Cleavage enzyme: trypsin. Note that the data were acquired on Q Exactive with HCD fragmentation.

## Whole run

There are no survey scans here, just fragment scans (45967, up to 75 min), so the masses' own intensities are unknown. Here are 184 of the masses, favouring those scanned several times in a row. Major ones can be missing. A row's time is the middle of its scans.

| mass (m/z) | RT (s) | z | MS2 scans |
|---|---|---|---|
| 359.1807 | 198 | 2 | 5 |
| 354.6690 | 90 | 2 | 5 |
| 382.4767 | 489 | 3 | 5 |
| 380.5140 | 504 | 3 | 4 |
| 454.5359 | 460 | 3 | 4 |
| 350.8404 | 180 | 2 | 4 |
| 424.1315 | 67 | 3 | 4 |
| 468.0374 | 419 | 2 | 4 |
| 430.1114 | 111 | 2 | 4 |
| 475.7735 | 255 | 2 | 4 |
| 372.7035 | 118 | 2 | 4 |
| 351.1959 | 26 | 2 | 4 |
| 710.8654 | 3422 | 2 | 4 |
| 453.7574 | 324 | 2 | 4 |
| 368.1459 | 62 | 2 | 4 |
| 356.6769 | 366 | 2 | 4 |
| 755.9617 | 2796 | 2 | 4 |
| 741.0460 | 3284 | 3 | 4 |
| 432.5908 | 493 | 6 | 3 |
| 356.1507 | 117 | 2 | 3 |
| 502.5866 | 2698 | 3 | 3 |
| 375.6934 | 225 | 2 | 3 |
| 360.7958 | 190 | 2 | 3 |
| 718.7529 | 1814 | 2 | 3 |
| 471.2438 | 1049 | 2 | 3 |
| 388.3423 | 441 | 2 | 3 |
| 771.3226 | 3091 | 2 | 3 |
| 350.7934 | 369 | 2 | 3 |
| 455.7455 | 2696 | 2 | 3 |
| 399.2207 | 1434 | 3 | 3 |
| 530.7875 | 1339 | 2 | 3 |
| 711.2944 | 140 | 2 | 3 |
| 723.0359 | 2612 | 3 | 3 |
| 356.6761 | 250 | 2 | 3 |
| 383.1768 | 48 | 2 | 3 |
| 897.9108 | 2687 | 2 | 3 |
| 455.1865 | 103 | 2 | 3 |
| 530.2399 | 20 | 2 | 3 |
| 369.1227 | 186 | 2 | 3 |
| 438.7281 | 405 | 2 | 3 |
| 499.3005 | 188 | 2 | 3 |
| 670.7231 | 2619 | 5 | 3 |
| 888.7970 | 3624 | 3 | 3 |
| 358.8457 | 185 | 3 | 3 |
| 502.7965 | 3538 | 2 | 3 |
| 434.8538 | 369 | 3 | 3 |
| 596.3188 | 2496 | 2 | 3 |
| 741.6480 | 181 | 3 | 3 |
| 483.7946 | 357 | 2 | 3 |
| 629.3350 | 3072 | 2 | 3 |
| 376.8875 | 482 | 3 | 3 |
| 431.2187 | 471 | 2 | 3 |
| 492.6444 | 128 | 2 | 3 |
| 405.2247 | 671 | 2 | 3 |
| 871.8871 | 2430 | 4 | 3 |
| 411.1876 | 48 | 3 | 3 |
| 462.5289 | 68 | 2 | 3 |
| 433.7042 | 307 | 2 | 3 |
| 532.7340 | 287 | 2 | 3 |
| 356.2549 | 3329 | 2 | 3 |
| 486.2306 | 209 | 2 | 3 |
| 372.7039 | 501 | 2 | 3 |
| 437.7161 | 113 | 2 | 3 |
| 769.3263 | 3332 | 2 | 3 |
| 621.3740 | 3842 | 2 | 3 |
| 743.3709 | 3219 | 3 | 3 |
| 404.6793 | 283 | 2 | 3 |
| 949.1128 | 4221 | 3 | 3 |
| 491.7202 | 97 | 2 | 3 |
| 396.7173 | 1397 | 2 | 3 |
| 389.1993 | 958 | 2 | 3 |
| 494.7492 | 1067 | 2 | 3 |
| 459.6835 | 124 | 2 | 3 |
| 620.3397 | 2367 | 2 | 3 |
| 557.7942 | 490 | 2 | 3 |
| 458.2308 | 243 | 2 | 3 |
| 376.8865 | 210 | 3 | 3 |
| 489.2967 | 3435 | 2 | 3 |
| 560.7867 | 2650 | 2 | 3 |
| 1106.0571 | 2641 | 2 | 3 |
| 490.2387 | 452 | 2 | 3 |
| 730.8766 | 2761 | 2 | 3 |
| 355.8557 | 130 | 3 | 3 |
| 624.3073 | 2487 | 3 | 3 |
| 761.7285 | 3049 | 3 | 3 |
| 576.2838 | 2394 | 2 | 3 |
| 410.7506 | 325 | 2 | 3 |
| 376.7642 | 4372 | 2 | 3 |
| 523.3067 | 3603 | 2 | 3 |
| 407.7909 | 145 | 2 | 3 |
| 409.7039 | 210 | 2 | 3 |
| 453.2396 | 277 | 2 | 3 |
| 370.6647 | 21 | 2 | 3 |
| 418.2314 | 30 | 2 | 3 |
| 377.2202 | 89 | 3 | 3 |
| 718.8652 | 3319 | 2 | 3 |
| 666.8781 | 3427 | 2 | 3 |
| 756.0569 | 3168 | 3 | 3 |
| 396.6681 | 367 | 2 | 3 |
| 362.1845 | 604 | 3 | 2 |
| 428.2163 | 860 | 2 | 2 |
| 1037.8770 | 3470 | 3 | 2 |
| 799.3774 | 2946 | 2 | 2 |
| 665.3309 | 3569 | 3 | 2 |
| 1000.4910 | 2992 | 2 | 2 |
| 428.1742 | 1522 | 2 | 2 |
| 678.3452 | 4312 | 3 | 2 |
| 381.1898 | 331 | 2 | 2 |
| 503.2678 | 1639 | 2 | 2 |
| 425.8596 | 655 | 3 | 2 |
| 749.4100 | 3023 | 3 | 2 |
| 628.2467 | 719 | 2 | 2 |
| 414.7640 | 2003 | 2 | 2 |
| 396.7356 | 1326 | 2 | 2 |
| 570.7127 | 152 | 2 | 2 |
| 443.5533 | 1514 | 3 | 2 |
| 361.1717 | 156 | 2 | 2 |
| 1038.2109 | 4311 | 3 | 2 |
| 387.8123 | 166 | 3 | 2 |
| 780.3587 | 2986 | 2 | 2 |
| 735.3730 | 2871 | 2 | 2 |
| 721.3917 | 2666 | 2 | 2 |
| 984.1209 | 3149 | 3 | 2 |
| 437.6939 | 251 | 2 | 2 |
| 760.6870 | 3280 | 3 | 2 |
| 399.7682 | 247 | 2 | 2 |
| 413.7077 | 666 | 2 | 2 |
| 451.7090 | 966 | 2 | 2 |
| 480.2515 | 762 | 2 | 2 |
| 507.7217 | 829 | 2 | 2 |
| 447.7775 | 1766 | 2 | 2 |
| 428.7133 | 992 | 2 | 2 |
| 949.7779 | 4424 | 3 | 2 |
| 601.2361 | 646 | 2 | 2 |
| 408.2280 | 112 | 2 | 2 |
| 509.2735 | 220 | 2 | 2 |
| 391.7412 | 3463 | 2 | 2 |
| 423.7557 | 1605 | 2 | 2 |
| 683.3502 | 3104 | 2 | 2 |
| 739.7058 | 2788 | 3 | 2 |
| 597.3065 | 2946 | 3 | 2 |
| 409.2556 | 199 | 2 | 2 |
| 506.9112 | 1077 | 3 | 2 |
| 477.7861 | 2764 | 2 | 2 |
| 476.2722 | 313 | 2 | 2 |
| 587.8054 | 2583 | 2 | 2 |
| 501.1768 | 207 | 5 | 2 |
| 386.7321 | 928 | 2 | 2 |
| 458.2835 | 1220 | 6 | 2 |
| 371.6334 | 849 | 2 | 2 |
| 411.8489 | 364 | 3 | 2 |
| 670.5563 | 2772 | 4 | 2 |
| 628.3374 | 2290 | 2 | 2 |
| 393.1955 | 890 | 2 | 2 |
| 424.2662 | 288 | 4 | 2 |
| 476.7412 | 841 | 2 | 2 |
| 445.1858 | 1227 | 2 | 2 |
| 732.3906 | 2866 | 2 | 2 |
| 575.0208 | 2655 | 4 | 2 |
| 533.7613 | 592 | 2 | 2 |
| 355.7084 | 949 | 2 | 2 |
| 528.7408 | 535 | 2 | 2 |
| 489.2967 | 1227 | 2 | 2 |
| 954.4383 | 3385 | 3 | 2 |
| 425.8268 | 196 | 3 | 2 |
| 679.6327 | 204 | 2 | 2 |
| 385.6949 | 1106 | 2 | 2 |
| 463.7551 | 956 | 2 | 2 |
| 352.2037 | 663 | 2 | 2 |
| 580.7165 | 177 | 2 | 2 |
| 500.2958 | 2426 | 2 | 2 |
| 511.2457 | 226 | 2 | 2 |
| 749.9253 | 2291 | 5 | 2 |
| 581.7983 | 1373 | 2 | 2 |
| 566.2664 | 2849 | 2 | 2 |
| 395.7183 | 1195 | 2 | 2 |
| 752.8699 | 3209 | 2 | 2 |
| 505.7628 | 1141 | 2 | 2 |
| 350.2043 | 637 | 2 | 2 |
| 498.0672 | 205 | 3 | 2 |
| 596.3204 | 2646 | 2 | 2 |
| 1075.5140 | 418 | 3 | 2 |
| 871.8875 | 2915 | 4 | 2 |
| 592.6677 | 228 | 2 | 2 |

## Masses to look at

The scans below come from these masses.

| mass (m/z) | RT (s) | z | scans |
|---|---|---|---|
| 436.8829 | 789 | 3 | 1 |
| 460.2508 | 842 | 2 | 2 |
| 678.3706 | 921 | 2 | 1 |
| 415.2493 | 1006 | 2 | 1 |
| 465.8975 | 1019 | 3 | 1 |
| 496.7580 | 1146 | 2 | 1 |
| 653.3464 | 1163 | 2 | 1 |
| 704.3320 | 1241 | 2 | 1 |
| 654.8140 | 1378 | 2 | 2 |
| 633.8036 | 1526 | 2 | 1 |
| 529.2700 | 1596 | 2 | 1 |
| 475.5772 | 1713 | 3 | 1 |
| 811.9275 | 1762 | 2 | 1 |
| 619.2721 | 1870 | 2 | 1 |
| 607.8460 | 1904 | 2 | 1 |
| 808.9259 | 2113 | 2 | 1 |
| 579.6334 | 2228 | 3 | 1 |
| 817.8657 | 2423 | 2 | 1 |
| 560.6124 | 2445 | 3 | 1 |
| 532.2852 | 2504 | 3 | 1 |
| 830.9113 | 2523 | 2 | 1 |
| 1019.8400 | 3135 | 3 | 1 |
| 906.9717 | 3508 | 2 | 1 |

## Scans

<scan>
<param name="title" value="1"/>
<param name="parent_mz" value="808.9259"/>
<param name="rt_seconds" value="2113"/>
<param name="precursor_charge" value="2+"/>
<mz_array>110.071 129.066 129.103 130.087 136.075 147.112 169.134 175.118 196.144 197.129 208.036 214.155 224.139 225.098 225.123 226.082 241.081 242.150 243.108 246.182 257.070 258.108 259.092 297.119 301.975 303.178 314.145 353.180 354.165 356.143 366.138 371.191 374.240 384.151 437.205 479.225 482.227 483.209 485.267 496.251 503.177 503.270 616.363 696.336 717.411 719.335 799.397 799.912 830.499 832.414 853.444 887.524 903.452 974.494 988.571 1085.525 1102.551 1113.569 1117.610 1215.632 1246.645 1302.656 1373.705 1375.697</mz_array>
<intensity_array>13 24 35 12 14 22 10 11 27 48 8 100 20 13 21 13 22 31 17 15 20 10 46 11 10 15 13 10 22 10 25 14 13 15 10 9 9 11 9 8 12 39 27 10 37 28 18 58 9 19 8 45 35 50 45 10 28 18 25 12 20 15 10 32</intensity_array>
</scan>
Suggested sequence: QIEEETGLTIEQVK
Match confidence: very strong
Ion assignments: {"129.103": "y1-H2O", "130.087": "y1-NH3", "147.112": "y1", "214.155": "a2", "224.139": "b2-H2O", "225.123": "b2-NH3", "241.081": "internal EE-H2O", "242.150": "b2", "246.182": "y2", "258.108": "internal EQ", "259.092": "internal EE", "353.180": "b3-H2O", "354.165": "b3-NH3", "371.191": "b3", "374.240": "y3", "482.227": "b4-H2O", "483.209": "b4-NH3", "485.267": "y4-H2O", "616.363": "y5", "717.411": "y6", "799.912": "precursor-H2O++", "830.499": "y7", "887.524": "y8", "988.571": "y9", "1117.610": "y10", "1246.645": "y11", "1375.697": "y12"}

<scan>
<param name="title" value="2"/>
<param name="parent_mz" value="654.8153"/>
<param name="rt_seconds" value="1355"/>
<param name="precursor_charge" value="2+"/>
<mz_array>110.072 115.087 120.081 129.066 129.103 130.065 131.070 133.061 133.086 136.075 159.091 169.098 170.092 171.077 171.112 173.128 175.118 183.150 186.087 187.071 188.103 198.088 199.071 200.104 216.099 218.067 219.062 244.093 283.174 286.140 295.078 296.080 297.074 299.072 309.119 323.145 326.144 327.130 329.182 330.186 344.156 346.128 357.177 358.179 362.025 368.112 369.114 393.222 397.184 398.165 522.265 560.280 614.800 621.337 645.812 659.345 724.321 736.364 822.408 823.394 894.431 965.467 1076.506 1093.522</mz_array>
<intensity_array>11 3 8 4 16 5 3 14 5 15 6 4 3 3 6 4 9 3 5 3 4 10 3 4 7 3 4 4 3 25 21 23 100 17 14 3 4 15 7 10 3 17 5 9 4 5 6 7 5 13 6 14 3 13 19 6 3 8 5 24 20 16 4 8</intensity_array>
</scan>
Suggested sequence: QSQAASDVEAFR
Match confidence: very strong
Ion assignments: {"120.081": "Imm-F", "175.118": "y1", "188.103": "a2", "198.088": "b2-H2O", "199.071": "b2-NH3", "216.099": "b2", "326.144": "b3-H2O", "327.130": "b3-NH3", "344.156": "b3", "393.222": "y3", "397.184": "b4-H2O", "398.165": "b4-NH3", "522.265": "y4", "621.337": "y5", "645.812": "precursor-H2O++", "736.364": "y6", "823.394": "y7", "894.431": "y8", "965.467": "y9", "1076.506": "y10-NH3", "1093.522": "y10"}

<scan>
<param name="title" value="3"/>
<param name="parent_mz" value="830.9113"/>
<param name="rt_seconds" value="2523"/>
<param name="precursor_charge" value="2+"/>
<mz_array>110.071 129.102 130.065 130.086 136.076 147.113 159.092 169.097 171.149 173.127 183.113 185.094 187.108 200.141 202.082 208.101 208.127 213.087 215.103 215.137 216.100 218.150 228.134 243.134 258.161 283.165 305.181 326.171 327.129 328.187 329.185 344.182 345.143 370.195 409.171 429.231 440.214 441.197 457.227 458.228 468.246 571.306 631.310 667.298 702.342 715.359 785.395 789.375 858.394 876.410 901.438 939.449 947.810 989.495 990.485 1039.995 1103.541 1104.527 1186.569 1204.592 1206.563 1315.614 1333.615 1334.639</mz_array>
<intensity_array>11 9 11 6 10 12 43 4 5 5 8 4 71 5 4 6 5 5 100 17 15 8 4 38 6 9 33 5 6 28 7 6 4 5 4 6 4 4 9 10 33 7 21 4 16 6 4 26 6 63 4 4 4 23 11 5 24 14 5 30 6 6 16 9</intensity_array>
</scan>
Suggested sequence: DVLETNLSSAYYSAK
Match confidence: very strong
Ion assignments: {"129.102": "y1-H2O", "130.086": "y1-NH3", "136.076": "Imm-Y", "147.113": "y1", "187.108": "a2", "200.141": "y2-H2O", "215.103": "b2", "215.137": "internal LE-CO", "218.150": "y2", "228.134": "internal NL", "243.134": "internal LE", "305.181": "y3", "326.171": "internal LET-H2O", "327.129": "internal ETN-H2O", "328.187": "b3", "344.182": "internal LET", "345.143": "internal ETN", "409.171": "internal SSAY", "429.231": "a4", "457.227": "b4", "458.228": "internal LETN", "468.246": "y4", "631.310": "y5", "702.342": "y6", "785.395": "b7", "789.375": "y7", "858.394": "y8-H2O", "876.410": "y8", "989.495": "y9", "1103.541": "y10", "1186.569": "y11-H2O", "1204.592": "y11", "1315.614": "y12-H2O", "1333.615": "y12"}

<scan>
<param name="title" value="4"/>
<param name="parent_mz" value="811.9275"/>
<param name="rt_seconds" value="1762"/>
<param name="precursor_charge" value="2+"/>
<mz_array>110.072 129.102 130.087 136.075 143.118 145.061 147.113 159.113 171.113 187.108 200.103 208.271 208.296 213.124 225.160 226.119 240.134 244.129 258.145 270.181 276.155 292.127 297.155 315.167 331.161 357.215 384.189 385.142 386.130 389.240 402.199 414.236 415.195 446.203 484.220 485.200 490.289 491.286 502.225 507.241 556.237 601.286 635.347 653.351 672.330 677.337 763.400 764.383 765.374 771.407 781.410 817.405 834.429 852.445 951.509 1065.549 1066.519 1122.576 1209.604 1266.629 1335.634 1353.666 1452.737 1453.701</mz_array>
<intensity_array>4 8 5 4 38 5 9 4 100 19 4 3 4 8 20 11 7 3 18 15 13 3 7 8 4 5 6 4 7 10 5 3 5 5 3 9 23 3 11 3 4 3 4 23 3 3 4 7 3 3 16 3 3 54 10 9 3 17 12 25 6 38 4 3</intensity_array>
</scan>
Suggested sequence: VAVSGSGNVAQYTIEK
Match confidence: very strong
Ion assignments: {"129.102": "y1-H2O", "130.087": "y1-NH3", "136.075": "Imm-Y", "143.118": "a2", "145.061": "internal SG", "147.113": "y1", "159.113": "internal VS-CO", "171.113": "b2", "187.108": "internal VS", "200.103": "internal AQ", "226.119": "internal VSG-H2O", "244.129": "internal VSG", "258.145": "y2-H2O", "270.181": "b3", "276.155": "y2", "292.127": "internal QY", "315.167": "internal AVSG", "331.161": "internal VSGS", "357.215": "b4", "389.240": "y3", "414.236": "b5", "490.289": "y4", "507.241": "internal YTIE", "635.347": "y5-H2O", "653.351": "y5", "672.330": "b8", "677.337": "y13++", "763.400": "y6-H2O", "764.383": "y6-NH3", "771.407": "b9", "781.410": "y6", "834.429": "y7-H2O", "852.445": "y7", "951.509": "y8", "1065.549": "y9", "1122.576": "y10", "1209.604": "y11", "1266.629": "y12", "1335.634": "y13-H2O", "1353.666": "y13", "1452.737": "y14"}

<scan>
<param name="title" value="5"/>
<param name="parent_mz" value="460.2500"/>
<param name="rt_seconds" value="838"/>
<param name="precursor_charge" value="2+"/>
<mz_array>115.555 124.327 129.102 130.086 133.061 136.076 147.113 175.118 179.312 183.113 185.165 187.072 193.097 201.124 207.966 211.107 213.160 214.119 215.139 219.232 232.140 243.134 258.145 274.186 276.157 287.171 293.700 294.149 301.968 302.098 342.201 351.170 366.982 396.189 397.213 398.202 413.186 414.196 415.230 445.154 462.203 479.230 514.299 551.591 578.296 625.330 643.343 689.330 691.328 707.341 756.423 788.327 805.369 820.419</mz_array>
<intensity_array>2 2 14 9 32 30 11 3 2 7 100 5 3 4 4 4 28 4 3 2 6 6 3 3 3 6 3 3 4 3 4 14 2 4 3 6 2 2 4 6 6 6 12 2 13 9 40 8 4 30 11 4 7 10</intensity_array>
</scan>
Suggested sequence: VLEVQGM[+15.9949]K
Match confidence: very strong
Ion assignments: {"129.102": "y1-H2O", "130.086": "y1-NH3", "147.113": "y1", "185.165": "a2", "213.160": "b2", "215.139": "internal LE-CO", "243.134": "internal LE", "287.171": "y3-CH4SO", "294.149": "y2", "342.201": "b3", "351.170": "y3", "414.196": "internal EVQG", "415.230": "y4-CH4SO", "462.203": "y4-NH3", "479.230": "y4", "514.299": "y5-CH4SO", "578.296": "y5", "643.343": "y6-CH4SO", "689.330": "y6-H2O", "707.341": "y6", "756.423": "y7-CH4SO", "820.419": "y7"}

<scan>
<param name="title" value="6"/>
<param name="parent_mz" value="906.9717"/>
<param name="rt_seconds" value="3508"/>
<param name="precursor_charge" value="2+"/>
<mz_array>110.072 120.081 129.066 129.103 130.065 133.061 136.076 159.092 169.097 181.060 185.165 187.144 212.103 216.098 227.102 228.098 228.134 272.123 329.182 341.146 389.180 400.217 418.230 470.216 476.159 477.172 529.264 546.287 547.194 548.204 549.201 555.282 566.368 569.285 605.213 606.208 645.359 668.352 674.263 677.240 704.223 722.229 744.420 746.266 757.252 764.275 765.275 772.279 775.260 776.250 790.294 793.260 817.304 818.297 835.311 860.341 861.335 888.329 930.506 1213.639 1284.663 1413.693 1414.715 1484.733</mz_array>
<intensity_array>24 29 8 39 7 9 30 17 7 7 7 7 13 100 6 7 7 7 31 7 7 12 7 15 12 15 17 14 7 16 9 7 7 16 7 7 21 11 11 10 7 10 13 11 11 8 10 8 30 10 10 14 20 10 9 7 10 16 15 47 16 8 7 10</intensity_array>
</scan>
Suggested sequence: TNIAEAPWWVVQGVDK
Match confidence: very strong
Ion assignments: {"129.103": "y1-H2O", "159.092": "Imm-W", "216.098": "b2", "272.123": "internal AEA", "329.182": "b3", "400.217": "b4", "418.230": "y4", "470.216": "internal PWW", "529.264": "b5", "546.287": "y5", "569.285": "internal PWWV", "645.359": "y6", "668.352": "internal PWWVV", "744.420": "y7", "930.506": "y8", "1213.639": "y10", "1284.663": "y11", "1413.693": "y12", "1484.733": "y13"}

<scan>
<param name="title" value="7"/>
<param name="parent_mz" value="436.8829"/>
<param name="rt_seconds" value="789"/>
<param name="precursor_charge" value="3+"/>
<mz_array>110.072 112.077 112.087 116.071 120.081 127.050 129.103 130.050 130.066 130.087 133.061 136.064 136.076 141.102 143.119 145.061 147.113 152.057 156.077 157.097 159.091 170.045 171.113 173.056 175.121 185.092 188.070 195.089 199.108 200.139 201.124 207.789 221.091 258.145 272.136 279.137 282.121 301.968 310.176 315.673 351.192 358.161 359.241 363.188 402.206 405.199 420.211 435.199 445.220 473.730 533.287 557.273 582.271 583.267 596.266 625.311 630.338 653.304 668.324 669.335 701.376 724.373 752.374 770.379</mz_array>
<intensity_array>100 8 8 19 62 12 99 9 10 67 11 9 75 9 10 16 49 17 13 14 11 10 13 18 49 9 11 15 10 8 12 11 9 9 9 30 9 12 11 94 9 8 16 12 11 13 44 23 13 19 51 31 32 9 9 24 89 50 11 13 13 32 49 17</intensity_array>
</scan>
Suggested sequence: RDYFAVHGSEK
Match confidence: very strong
Ion assignments: {"110.072": "Imm-H", "112.087": "Imm-R-NH3", "120.081": "Imm-F", "127.050": "internal GS-H2O", "129.103": "y1-H2O", "130.066": "y2-NH3++", "130.087": "y1-NH3", "136.076": "Imm-Y", "143.119": "internal AV-CO", "145.061": "internal GS", "147.113": "y1", "171.113": "internal AV", "195.089": "internal HG", "258.145": "y2-H2O", "272.136": "b2", "279.137": "y5++", "282.121": "internal HGS", "363.188": "y3", "402.206": "y4-H2O", "420.211": "y4", "435.199": "b3", "445.220": "b7++", "473.730": "b8++", "557.273": "y5", "582.271": "b4", "625.311": "a5", "653.304": "b5", "752.374": "b6"}

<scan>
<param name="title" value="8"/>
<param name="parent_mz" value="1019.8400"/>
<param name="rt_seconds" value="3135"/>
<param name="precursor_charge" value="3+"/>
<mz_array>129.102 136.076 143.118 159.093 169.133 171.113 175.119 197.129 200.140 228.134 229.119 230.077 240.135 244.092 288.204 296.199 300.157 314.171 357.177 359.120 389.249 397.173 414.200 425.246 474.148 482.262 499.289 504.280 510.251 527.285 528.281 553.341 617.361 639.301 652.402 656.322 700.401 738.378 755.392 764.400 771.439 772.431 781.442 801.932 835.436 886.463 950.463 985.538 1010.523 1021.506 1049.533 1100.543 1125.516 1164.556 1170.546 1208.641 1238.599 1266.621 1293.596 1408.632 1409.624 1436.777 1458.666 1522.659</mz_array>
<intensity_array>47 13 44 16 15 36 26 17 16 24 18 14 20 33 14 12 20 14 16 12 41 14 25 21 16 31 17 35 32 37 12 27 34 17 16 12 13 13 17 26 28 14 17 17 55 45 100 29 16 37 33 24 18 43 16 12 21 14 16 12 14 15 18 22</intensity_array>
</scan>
Suggested sequence: GLENIEVEKPVVEVNDEDVDAM[+15.9949]LDTLR
Match confidence: very strong
Ion assignments: {"143.118": "a2", "169.133": "internal PV-CO", "171.113": "b2", "175.119": "y1", "197.129": "internal PV", "200.140": "internal NI-CO", "228.134": "internal NI", "229.119": "internal EV", "230.077": "internal ND", "244.092": "internal EN", "288.204": "y2", "296.199": "internal PVV", "300.157": "b3", "357.177": "internal LEN", "359.120": "internal NDE", "389.249": "y3", "397.173": "b4-NH3", "414.200": "b4", "474.148": "internal NDED", "499.289": "a5", "504.280": "y4", "510.251": "b5-NH3", "527.285": "b5", "617.361": "y5", "639.301": "b6-NH3", "656.322": "b6", "700.401": "y6-CH4SO", "738.378": "b7-NH3", "755.392": "b7", "764.400": "y6", "771.439": "y7-CH4SO", "835.436": "y7", "886.463": "y8-CH4SO", "950.463": "y8", "985.538": "y9-CH4SO", "1049.533": "y9", "1164.556": "y10", "1208.641": "b11", "1293.596": "y11", "1408.632": "y12", "1409.624": "y12 iso1", "1436.777": "b13", "1458.666": "y13-CH4SO", "1522.659": "y13"}

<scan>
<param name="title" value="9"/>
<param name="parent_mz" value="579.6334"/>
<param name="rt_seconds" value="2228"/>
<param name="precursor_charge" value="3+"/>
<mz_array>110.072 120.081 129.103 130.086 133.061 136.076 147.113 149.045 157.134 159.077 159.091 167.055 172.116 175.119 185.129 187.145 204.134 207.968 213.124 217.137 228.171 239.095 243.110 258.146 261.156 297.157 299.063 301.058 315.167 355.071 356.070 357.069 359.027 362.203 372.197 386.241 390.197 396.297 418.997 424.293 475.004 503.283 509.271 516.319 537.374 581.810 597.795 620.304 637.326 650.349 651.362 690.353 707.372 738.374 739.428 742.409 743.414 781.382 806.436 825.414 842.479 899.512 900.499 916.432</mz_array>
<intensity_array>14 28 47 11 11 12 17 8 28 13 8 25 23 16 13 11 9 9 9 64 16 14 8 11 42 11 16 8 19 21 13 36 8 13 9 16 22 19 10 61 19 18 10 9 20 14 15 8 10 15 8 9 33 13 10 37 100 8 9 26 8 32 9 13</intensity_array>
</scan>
Suggested sequence: ALNQEAATLSTQFTNK
Match confidence: very strong
Ion assignments: {"120.081": "Imm-F", "129.103": "y1-H2O", "130.086": "y1-NH3", "147.113": "y1", "157.134": "a2", "185.129": "b2", "261.156": "y2", "362.203": "y3", "509.271": "y4", "620.304": "y5-NH3", "637.326": "y5", "738.374": "y6", "781.382": "b8-H2O", "825.414": "y7"}

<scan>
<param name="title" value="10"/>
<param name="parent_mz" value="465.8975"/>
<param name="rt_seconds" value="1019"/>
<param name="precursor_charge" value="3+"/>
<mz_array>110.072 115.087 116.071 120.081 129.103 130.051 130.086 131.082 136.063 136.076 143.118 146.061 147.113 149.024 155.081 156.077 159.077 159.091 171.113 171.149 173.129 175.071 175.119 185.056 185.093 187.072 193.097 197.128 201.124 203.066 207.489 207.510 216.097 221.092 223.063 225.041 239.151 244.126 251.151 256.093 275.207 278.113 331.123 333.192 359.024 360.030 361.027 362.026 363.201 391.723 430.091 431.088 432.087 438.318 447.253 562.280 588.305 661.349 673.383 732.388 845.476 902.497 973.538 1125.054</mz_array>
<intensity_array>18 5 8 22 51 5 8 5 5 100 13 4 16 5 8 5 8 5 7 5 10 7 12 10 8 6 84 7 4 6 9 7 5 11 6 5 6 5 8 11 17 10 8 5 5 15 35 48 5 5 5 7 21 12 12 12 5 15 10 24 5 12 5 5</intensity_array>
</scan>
Suggested sequence: GYDSAGLAVDGDKK
Match confidence: very strong
Ion assignments: {"129.103": "y1-H2O", "130.086": "y1-NH3", "136.076": "Imm-Y", "147.113": "y1", "193.097": "a2", "216.097": "internal SAG", "221.092": "b2", "275.207": "y2", "331.123": "internal DSAG", "447.253": "y4", "562.280": "y5", "588.305": "y12++", "661.349": "y6", "732.388": "y7", "845.476": "y8", "902.497": "y9", "973.538": "y10"}

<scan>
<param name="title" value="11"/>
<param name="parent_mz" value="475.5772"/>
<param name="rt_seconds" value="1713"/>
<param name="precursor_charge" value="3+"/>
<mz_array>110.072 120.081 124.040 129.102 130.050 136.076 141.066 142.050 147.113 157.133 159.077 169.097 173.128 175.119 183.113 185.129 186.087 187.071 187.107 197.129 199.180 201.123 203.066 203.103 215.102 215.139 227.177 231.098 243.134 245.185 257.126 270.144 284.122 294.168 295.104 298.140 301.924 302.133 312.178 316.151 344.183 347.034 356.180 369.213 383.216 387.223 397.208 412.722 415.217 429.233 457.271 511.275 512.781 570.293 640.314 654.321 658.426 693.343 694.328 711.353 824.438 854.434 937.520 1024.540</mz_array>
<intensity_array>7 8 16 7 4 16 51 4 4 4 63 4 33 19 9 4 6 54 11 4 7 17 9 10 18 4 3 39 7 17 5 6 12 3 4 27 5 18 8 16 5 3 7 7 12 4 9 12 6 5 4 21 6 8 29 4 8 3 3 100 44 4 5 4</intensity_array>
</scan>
Suggested sequence: GEVDSLIAEQAHR
Match confidence: very strong
Ion assignments: {"110.072": "Imm-H", "157.133": "internal IA-CO", "159.077": "a2", "173.128": "internal SL-CO", "175.119": "y1", "183.113": "internal SL-H2O", "185.129": "internal IA", "187.071": "b2", "187.107": "internal VD-CO", "199.180": "internal LI-CO", "201.123": "internal SL", "203.066": "internal DS", "215.102": "internal VD", "227.177": "internal LI", "284.122": "internal VDS-H2O", "294.168": "y2-H2O", "298.140": "internal DSL-H2O", "302.133": "internal VDS", "312.178": "y2", "316.151": "internal DSL", "356.180": "y6++", "383.216": "y3", "412.722": "y7++", "415.217": "internal VDSL", "429.233": "internal DSLI", "511.275": "y4", "512.781": "y9++", "570.293": "y10++", "640.314": "y5", "693.343": "y6-H2O", "694.328": "y6-NH3", "711.353": "y6", "824.438": "y7", "937.520": "y8"}

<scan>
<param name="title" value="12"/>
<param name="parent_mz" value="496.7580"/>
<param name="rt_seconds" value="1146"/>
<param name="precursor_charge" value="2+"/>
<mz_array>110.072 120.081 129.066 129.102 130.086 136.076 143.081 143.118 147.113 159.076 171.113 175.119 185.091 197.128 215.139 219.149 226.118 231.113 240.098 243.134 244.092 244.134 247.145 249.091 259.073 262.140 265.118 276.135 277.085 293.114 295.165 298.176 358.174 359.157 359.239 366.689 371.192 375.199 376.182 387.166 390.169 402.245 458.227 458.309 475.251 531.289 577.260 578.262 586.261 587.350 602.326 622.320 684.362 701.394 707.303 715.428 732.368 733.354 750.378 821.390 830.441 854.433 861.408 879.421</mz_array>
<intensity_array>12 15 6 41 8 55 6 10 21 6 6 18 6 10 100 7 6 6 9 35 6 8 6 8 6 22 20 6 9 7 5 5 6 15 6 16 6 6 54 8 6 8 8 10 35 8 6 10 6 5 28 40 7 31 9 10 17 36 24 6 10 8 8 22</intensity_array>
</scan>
Suggested sequence: LEQFVNDK
Match confidence: very strong
Ion assignments: {"120.081": "Imm-F", "129.102": "y1-H2O", "130.086": "y1-NH3", "147.113": "y1", "215.139": "a2", "219.149": "internal FV-CO", "243.134": "b2", "247.145": "internal FV", "262.140": "y2", "276.135": "internal QF", "358.174": "y3-H2O", "359.157": "y3-NH3", "366.689": "y6-H2O++", "371.192": "b3", "375.199": "internal QFV", "376.182": "y3", "458.227": "y4-NH3", "475.251": "y4", "622.320": "y5", "732.368": "y6-H2O", "733.354": "y6-NH3", "750.378": "y6", "861.408": "y7-H2O", "879.421": "y7"}

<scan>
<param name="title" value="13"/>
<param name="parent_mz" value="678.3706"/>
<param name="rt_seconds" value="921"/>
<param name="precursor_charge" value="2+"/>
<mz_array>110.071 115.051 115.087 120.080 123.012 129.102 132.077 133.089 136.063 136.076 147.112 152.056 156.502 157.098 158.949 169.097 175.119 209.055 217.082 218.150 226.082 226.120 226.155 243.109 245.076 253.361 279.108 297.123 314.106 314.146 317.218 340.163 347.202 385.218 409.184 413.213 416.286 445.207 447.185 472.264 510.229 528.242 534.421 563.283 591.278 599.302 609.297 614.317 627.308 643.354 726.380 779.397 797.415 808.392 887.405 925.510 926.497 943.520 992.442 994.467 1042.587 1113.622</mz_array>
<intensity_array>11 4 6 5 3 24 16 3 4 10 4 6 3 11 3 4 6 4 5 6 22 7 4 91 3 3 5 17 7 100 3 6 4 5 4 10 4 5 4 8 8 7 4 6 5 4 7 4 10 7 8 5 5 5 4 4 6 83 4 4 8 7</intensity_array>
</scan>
Suggested sequence: NQAVPQNSTVVAK
Match confidence: very strong
Ion assignments: {"129.102": "y1-H2O", "147.112": "y1", "218.150": "y2", "226.082": "b2-NH3", "226.120": "internal PQ", "243.109": "b2", "297.123": "b3-NH3", "314.146": "b3", "317.218": "y3", "340.163": "internal PQN", "385.218": "a4", "413.213": "b4", "416.286": "y4", "472.264": "y9++", "528.242": "internal PQNST", "627.308": "internal PQNSTV", "925.510": "y9-H2O", "926.497": "y9-NH3", "943.520": "y9", "1042.587": "y10", "1113.622": "y11"}

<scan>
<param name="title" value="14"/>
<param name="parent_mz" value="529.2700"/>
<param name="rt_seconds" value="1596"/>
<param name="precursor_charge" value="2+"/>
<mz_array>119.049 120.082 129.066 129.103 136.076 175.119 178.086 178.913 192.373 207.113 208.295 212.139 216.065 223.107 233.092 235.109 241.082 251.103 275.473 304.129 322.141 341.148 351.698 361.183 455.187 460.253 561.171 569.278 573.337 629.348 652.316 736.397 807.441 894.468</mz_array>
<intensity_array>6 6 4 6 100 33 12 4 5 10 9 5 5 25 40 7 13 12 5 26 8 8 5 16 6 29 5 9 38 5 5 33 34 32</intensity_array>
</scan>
Suggested sequence: YSAYLVADR
Match confidence: very strong
Ion assignments: {"136.076": "Imm-Y", "175.119": "y1", "207.113": "internal AY-CO", "223.107": "a2", "233.092": "b2-H2O", "235.109": "internal AY", "251.103": "b2", "304.129": "b3-H2O", "322.141": "b3", "361.183": "y3", "460.253": "y4", "573.337": "y5", "736.397": "y6", "807.441": "y7", "894.468": "y8"}

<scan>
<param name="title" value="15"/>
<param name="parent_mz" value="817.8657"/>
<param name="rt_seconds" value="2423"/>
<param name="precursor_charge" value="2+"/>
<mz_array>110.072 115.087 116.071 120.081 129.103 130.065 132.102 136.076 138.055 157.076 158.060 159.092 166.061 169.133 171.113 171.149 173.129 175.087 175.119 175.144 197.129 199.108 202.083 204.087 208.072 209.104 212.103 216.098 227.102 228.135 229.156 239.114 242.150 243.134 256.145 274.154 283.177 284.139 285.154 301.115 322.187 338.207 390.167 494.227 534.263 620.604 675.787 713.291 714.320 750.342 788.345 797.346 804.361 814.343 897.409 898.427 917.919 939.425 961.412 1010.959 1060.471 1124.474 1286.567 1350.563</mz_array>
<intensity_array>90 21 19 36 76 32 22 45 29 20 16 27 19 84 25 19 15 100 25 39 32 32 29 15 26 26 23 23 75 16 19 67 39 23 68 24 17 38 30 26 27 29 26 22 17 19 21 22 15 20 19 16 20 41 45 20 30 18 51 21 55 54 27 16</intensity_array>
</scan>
Suggested sequence: IGNPEYFTDM[+15.9949]EFR
Match confidence: very strong
Ion assignments: {"120.081": "Imm-F", "136.076": "Imm-Y", "171.113": "b2", "175.119": "y1", "285.154": "b3", "322.187": "y2", "390.167": "internal PEY", "494.227": "b5-NH3", "675.787": "y10++", "713.291": "y5", "750.342": "y6-CH4SO", "804.361": "b7-NH3", "814.343": "y6", "897.409": "y7-CH4SO", "961.412": "y7", "1060.471": "y8-CH4SO", "1124.474": "y8", "1286.567": "y10-CH4SO", "1350.563": "y10"}

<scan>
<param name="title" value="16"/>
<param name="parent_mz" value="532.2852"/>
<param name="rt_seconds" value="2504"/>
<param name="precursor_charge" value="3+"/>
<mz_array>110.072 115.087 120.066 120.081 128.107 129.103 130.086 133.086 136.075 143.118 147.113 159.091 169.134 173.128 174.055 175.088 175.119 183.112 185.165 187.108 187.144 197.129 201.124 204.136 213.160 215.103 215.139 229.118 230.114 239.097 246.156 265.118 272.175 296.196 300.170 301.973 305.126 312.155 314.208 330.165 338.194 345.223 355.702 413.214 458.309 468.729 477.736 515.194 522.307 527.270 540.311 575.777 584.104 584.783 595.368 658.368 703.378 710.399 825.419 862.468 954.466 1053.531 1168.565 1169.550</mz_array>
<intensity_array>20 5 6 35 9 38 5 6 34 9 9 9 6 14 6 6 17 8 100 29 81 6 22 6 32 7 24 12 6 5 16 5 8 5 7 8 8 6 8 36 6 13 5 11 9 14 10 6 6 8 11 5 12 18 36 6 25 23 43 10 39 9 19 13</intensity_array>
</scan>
Suggested sequence: LVTLDVEN[+0.9840]DHIVAR
Match confidence: very strong
Ion assignments: {"110.072": "Imm-H", "173.128": "internal VT-CO", "175.119": "y1", "183.112": "internal VT-H2O", "185.165": "a2", "187.108": "internal DV-CO", "187.144": "internal TL-CO", "197.129": "internal TL-H2O", "201.124": "internal VT", "213.160": "b2", "215.103": "internal DV", "215.139": "internal TL", "229.118": "internal LD", "246.156": "y2", "296.196": "b3-H2O", "312.155": "internal TLD-H2O", "314.208": "b3", "330.165": "internal TLD", "345.223": "y3", "355.702": "y6++", "413.214": "y7++", "458.309": "y4", "468.729": "y8-H2O++", "477.736": "y8++", "527.270": "y9++", "575.777": "y10-H2O++", "584.783": "y10++", "595.368": "y5", "710.399": "y6", "825.419": "y7", "954.466": "y8", "1053.531": "y9", "1168.565": "y10"}

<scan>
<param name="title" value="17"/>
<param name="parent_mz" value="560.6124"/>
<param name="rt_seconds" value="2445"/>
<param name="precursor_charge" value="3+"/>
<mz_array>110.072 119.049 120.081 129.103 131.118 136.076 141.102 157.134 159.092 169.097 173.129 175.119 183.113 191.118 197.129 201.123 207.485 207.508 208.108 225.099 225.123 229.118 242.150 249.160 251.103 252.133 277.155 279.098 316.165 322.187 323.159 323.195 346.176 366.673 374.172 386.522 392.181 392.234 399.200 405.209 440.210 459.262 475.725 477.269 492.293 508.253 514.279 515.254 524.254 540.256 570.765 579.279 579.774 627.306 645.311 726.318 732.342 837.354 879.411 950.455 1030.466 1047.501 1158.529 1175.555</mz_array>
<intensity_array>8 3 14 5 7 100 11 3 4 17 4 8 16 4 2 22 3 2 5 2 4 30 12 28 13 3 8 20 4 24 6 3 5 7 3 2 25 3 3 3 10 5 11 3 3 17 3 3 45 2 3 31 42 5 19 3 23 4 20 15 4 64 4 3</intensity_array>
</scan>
Suggested sequence: LDYLQPAFSHGEFR
Match confidence: very strong
Ion assignments: {"110.072": "Imm-H", "120.081": "Imm-F", "136.076": "Imm-Y", "141.102": "internal PA-CO", "169.097": "internal PA", "175.119": "y1", "201.123": "a2", "225.099": "internal SH", "229.118": "b2", "242.150": "internal LQ", "249.160": "internal YL-CO", "251.103": "internal DY-CO", "277.155": "internal YL", "279.098": "internal DY", "316.165": "internal PAF", "322.187": "y2", "323.159": "y5++", "366.673": "y6++", "374.172": "b3-H2O", "392.181": "b3", "440.210": "y7++", "475.725": "y8++", "508.253": "y4", "515.254": "y9-H2O++", "524.254": "y9++", "540.256": "internal PAFSH", "579.279": "y10-H2O++", "579.774": "y10-NH3++", "627.306": "y5-H2O", "645.311": "y5", "732.342": "y6", "879.411": "y7", "950.455": "y8", "1030.466": "y9-NH3", "1047.501": "y9", "1158.529": "y10-NH3", "1175.555": "y10"}

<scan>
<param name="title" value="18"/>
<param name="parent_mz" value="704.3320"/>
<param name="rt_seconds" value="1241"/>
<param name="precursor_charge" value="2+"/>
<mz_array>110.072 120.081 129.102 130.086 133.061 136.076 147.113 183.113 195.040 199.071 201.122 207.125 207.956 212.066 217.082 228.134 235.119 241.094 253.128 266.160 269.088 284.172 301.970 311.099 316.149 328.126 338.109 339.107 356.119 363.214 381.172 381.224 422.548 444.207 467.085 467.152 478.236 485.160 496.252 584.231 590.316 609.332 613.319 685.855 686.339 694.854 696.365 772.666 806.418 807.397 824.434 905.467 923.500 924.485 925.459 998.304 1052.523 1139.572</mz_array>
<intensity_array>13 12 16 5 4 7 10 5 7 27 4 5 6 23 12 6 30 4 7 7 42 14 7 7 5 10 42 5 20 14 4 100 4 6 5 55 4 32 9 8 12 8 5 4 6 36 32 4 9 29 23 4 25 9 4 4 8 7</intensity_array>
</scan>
Suggested sequence: N[-17.0265]NGSEVQSLDPHK
Match confidence: very weak
Runners-up: NN[-17.0265]GSEVQSLDPHK - very weak
Too few site-determining ions to place the modification firmly.
Ion assignments (top candidate): {"110.072": "Imm-H", "129.102": "y1-H2O", "130.086": "y1-NH3", "147.113": "y1", "183.113": "internal SL-H2O", "195.040": "b2-NH3", "199.071": "internal SE-H2O", "201.122": "internal SL", "207.125": "internal PH-CO", "212.066": "b2", "217.082": "internal SE", "228.134": "internal VQ", "235.119": "internal PH", "241.094": "a3", "266.160": "y2-H2O", "269.088": "b3", "284.172": "y2", "316.149": "internal SEV", "328.126": "a4", "338.109": "b4-H2O", "356.119": "b4", "363.214": "y3-H2O", "381.224": "y3", "444.207": "internal SEVQ", "467.152": "b5-H2O", "478.236": "y4-H2O", "485.160": "b5", "496.252": "y4", "584.231": "b6", "609.332": "y5", "696.365": "y6", "806.418": "y7-H2O", "807.397": "y7-NH3", "824.434": "y7", "905.467": "y8-H2O", "923.500": "y8", "1052.523": "y9", "1139.572": "y10"}

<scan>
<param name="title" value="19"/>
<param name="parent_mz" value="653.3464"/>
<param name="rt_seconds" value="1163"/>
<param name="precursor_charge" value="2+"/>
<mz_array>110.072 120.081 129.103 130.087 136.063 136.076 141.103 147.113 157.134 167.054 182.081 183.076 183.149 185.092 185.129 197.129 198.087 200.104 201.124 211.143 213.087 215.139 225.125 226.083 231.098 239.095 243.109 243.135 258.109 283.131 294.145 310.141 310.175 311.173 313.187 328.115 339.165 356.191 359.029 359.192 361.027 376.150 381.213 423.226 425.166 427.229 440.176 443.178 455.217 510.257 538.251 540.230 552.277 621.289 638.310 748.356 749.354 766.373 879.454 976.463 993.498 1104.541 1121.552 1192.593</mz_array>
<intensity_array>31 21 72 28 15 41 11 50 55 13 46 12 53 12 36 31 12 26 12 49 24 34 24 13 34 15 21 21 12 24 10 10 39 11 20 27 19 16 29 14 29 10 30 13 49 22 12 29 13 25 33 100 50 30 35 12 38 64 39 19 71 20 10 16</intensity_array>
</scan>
Suggested sequence: LAQNLQQEAYK
Match confidence: very strong
Ion assignments: {"129.103": "y1-H2O", "130.087": "y1-NH3", "136.076": "Imm-Y", "147.113": "y1", "157.134": "a2", "185.129": "b2", "200.104": "internal AQ", "243.109": "internal QN", "258.109": "internal QE", "310.175": "y2", "313.187": "b3", "356.191": "internal QNL", "381.213": "y3", "427.229": "b4", "510.257": "y4", "552.277": "y9-H2O++", "621.289": "y5-NH3", "638.310": "y5", "748.356": "y6-H2O", "749.354": "y6-NH3", "766.373": "y6", "879.454": "y7", "976.463": "y8-NH3", "993.498": "y8", "1104.541": "y9-NH3", "1121.552": "y9", "1192.593": "y10"}

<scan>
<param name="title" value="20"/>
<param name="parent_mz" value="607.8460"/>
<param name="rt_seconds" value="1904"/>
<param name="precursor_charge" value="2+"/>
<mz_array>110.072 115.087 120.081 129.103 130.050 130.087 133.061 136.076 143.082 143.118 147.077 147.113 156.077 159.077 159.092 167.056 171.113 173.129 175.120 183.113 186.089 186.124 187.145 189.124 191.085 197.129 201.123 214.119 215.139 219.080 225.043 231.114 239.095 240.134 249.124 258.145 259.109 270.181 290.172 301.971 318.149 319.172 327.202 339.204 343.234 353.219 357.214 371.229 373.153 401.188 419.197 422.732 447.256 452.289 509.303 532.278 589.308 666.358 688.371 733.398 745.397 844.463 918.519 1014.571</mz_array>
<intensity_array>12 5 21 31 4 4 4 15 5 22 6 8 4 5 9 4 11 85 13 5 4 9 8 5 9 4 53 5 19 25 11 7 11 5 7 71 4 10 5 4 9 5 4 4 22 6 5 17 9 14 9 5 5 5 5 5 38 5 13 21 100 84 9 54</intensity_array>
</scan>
Suggested sequence: TVGIVGVGNVGSR
Match confidence: very strong
Ion assignments: {"143.118": "internal GI-CO", "171.113": "internal GI", "173.129": "a2", "175.120": "y1", "183.113": "b2-H2O", "186.124": "internal NV-CO", "201.123": "b2", "214.119": "internal NV", "240.134": "b3-H2O", "258.145": "b3", "270.181": "internal VGI", "319.172": "y3", "327.202": "internal GIVG", "343.234": "a4", "353.219": "b4-H2O", "371.229": "b4", "422.732": "y9++", "452.289": "b5-H2O", "509.303": "b6-H2O", "532.278": "y5", "589.308": "y6", "688.371": "y7", "745.397": "y8", "844.463": "y9", "1014.571": "y11"}

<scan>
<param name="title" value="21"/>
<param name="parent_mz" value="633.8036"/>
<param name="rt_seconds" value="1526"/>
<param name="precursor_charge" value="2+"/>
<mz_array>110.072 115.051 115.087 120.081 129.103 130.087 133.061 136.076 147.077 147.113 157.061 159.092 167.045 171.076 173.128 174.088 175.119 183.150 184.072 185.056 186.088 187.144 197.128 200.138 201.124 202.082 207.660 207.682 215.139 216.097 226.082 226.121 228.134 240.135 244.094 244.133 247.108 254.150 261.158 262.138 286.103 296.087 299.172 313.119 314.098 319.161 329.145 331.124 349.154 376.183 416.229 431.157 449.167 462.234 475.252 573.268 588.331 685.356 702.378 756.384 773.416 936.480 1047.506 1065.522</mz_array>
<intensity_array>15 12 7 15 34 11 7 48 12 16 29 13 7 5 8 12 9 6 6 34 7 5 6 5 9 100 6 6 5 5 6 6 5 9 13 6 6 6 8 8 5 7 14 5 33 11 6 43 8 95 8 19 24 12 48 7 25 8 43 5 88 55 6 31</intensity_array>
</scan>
Suggested sequence: SNEYANLVGGDK
Match confidence: very strong
Ion assignments: {"115.051": "internal GG", "129.103": "y1-H2O", "130.087": "y1-NH3", "136.076": "Imm-Y", "147.113": "y1", "174.088": "a2", "184.072": "b2-H2O", "185.056": "b2-NH3", "186.088": "internal AN", "200.138": "internal NL-CO", "202.082": "b2", "216.097": "internal NE-CO", "226.082": "internal NE-H2O", "228.134": "internal NL", "244.094": "internal NE", "262.138": "y2", "299.172": "internal ANL", "314.098": "b3-NH3", "319.161": "y3", "329.145": "internal VGGD", "331.124": "b3", "376.183": "y4", "462.234": "internal YANL", "475.252": "y5", "588.331": "y6", "685.356": "y7-NH3", "702.378": "y7", "756.384": "y8-NH3", "773.416": "y8", "936.480": "y9", "1047.506": "y10-H2O", "1065.522": "y10"}

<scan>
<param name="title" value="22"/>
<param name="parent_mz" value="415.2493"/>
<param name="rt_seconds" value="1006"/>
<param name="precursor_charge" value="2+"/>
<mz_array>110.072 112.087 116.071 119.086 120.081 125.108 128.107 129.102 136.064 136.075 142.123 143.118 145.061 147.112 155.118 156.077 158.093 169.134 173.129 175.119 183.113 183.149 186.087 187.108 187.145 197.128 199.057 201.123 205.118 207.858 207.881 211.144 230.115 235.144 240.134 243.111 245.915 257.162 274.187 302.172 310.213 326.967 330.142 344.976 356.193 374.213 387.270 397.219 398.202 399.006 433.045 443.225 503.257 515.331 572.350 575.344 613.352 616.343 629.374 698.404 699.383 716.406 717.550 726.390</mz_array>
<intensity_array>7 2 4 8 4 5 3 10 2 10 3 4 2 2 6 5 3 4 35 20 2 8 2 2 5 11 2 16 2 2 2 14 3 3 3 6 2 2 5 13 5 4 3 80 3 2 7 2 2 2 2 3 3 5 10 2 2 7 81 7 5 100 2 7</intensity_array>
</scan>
Suggested sequence: LSGGQLVR
Match confidence: very strong
Ion assignments: {"112.087": "Imm-R-NH3", "145.061": "internal SG", "158.093": "y1-NH3", "173.129": "a2", "175.119": "y1", "183.113": "b2-H2O", "186.087": "internal GQ", "201.123": "b2", "240.134": "b3-H2O", "243.111": "internal GGQ", "257.162": "y2-NH3", "274.187": "y2", "330.142": "internal SGGQ", "356.193": "internal GGQL", "387.270": "y3", "443.225": "b5", "515.331": "y4", "572.350": "y5", "629.374": "y6", "699.383": "y7-NH3", "716.406": "y7"}

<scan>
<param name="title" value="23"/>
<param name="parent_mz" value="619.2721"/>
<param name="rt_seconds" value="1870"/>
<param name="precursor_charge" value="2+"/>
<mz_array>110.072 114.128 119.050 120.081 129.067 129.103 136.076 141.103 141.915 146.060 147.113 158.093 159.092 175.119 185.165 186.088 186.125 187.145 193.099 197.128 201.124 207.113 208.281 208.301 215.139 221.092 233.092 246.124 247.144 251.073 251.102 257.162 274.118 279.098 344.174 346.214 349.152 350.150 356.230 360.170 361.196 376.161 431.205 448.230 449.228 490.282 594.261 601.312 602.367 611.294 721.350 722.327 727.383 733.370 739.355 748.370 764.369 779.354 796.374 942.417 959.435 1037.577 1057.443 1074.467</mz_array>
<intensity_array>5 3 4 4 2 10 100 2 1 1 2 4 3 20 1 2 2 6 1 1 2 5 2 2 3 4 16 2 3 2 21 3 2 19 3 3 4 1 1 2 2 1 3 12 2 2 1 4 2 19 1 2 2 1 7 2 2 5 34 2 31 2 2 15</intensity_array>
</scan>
Suggested sequence: YDYGQYSWR
Match confidence: very strong
Ion assignments: {"136.076": "Imm-Y", "158.093": "y1-NH3", "159.092": "Imm-W", "175.119": "y1", "186.088": "internal GQ", "193.099": "internal YG-CO", "221.092": "internal YG", "246.124": "internal SW-CO", "251.102": "a2", "274.118": "internal SW", "279.098": "b2", "344.174": "y2-NH3", "349.152": "internal YGQ", "361.196": "y2", "431.205": "y3-NH3", "448.230": "y3", "611.294": "y4", "722.327": "y5-NH3", "739.355": "y5", "779.354": "y6-NH3", "796.374": "y6", "942.417": "y7-NH3", "959.435": "y7", "1057.443": "y8-NH3", "1074.467": "y8"}

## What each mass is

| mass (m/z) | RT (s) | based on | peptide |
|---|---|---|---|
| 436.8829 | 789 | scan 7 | RDYFAVHGSEK |
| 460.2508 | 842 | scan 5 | VLEVQGM[+15.9949]K |
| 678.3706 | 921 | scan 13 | NQAVPQNSTVVAK |
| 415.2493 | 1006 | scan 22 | LSGGQLVR |
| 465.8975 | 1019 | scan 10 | GYDSAGLAVDGDKK |
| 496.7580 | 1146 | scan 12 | LEQFVNDK |
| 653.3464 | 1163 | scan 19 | LAQNLQQEAYK |
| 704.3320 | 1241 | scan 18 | N[-17.0265]NGSEVQSLDPHK (only a guess) |
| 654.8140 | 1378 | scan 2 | QSQAASDVEAFR |
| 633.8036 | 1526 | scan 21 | SNEYANLVGGDK |
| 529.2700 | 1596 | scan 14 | YSAYLVADR |
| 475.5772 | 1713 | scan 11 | GEVDSLIAEQAHR |
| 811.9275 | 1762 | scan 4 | VAVSGSGNVAQYTIEK |
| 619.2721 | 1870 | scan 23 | YDYGQYSWR |
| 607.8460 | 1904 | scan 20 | TVGIVGVGNVGSR |
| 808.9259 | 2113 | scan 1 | QIEEETGLTIEQVK |
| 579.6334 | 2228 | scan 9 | ALNQEAATLSTQFTNK |
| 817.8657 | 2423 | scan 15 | IGNPEYFTDM[+15.9949]EFR |
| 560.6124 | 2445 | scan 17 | LDYLQPAFSHGEFR |
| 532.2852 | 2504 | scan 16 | LVTLDVEN[+0.9840]DHIVAR |
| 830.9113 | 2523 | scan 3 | DVLETNLSSAYYSAK |
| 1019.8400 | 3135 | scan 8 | GLENIEVEKPVVEVNDEDVDAM[+15.9949]LDTLR |
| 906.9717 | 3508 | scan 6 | TNIAEAPWWVVQGVDK |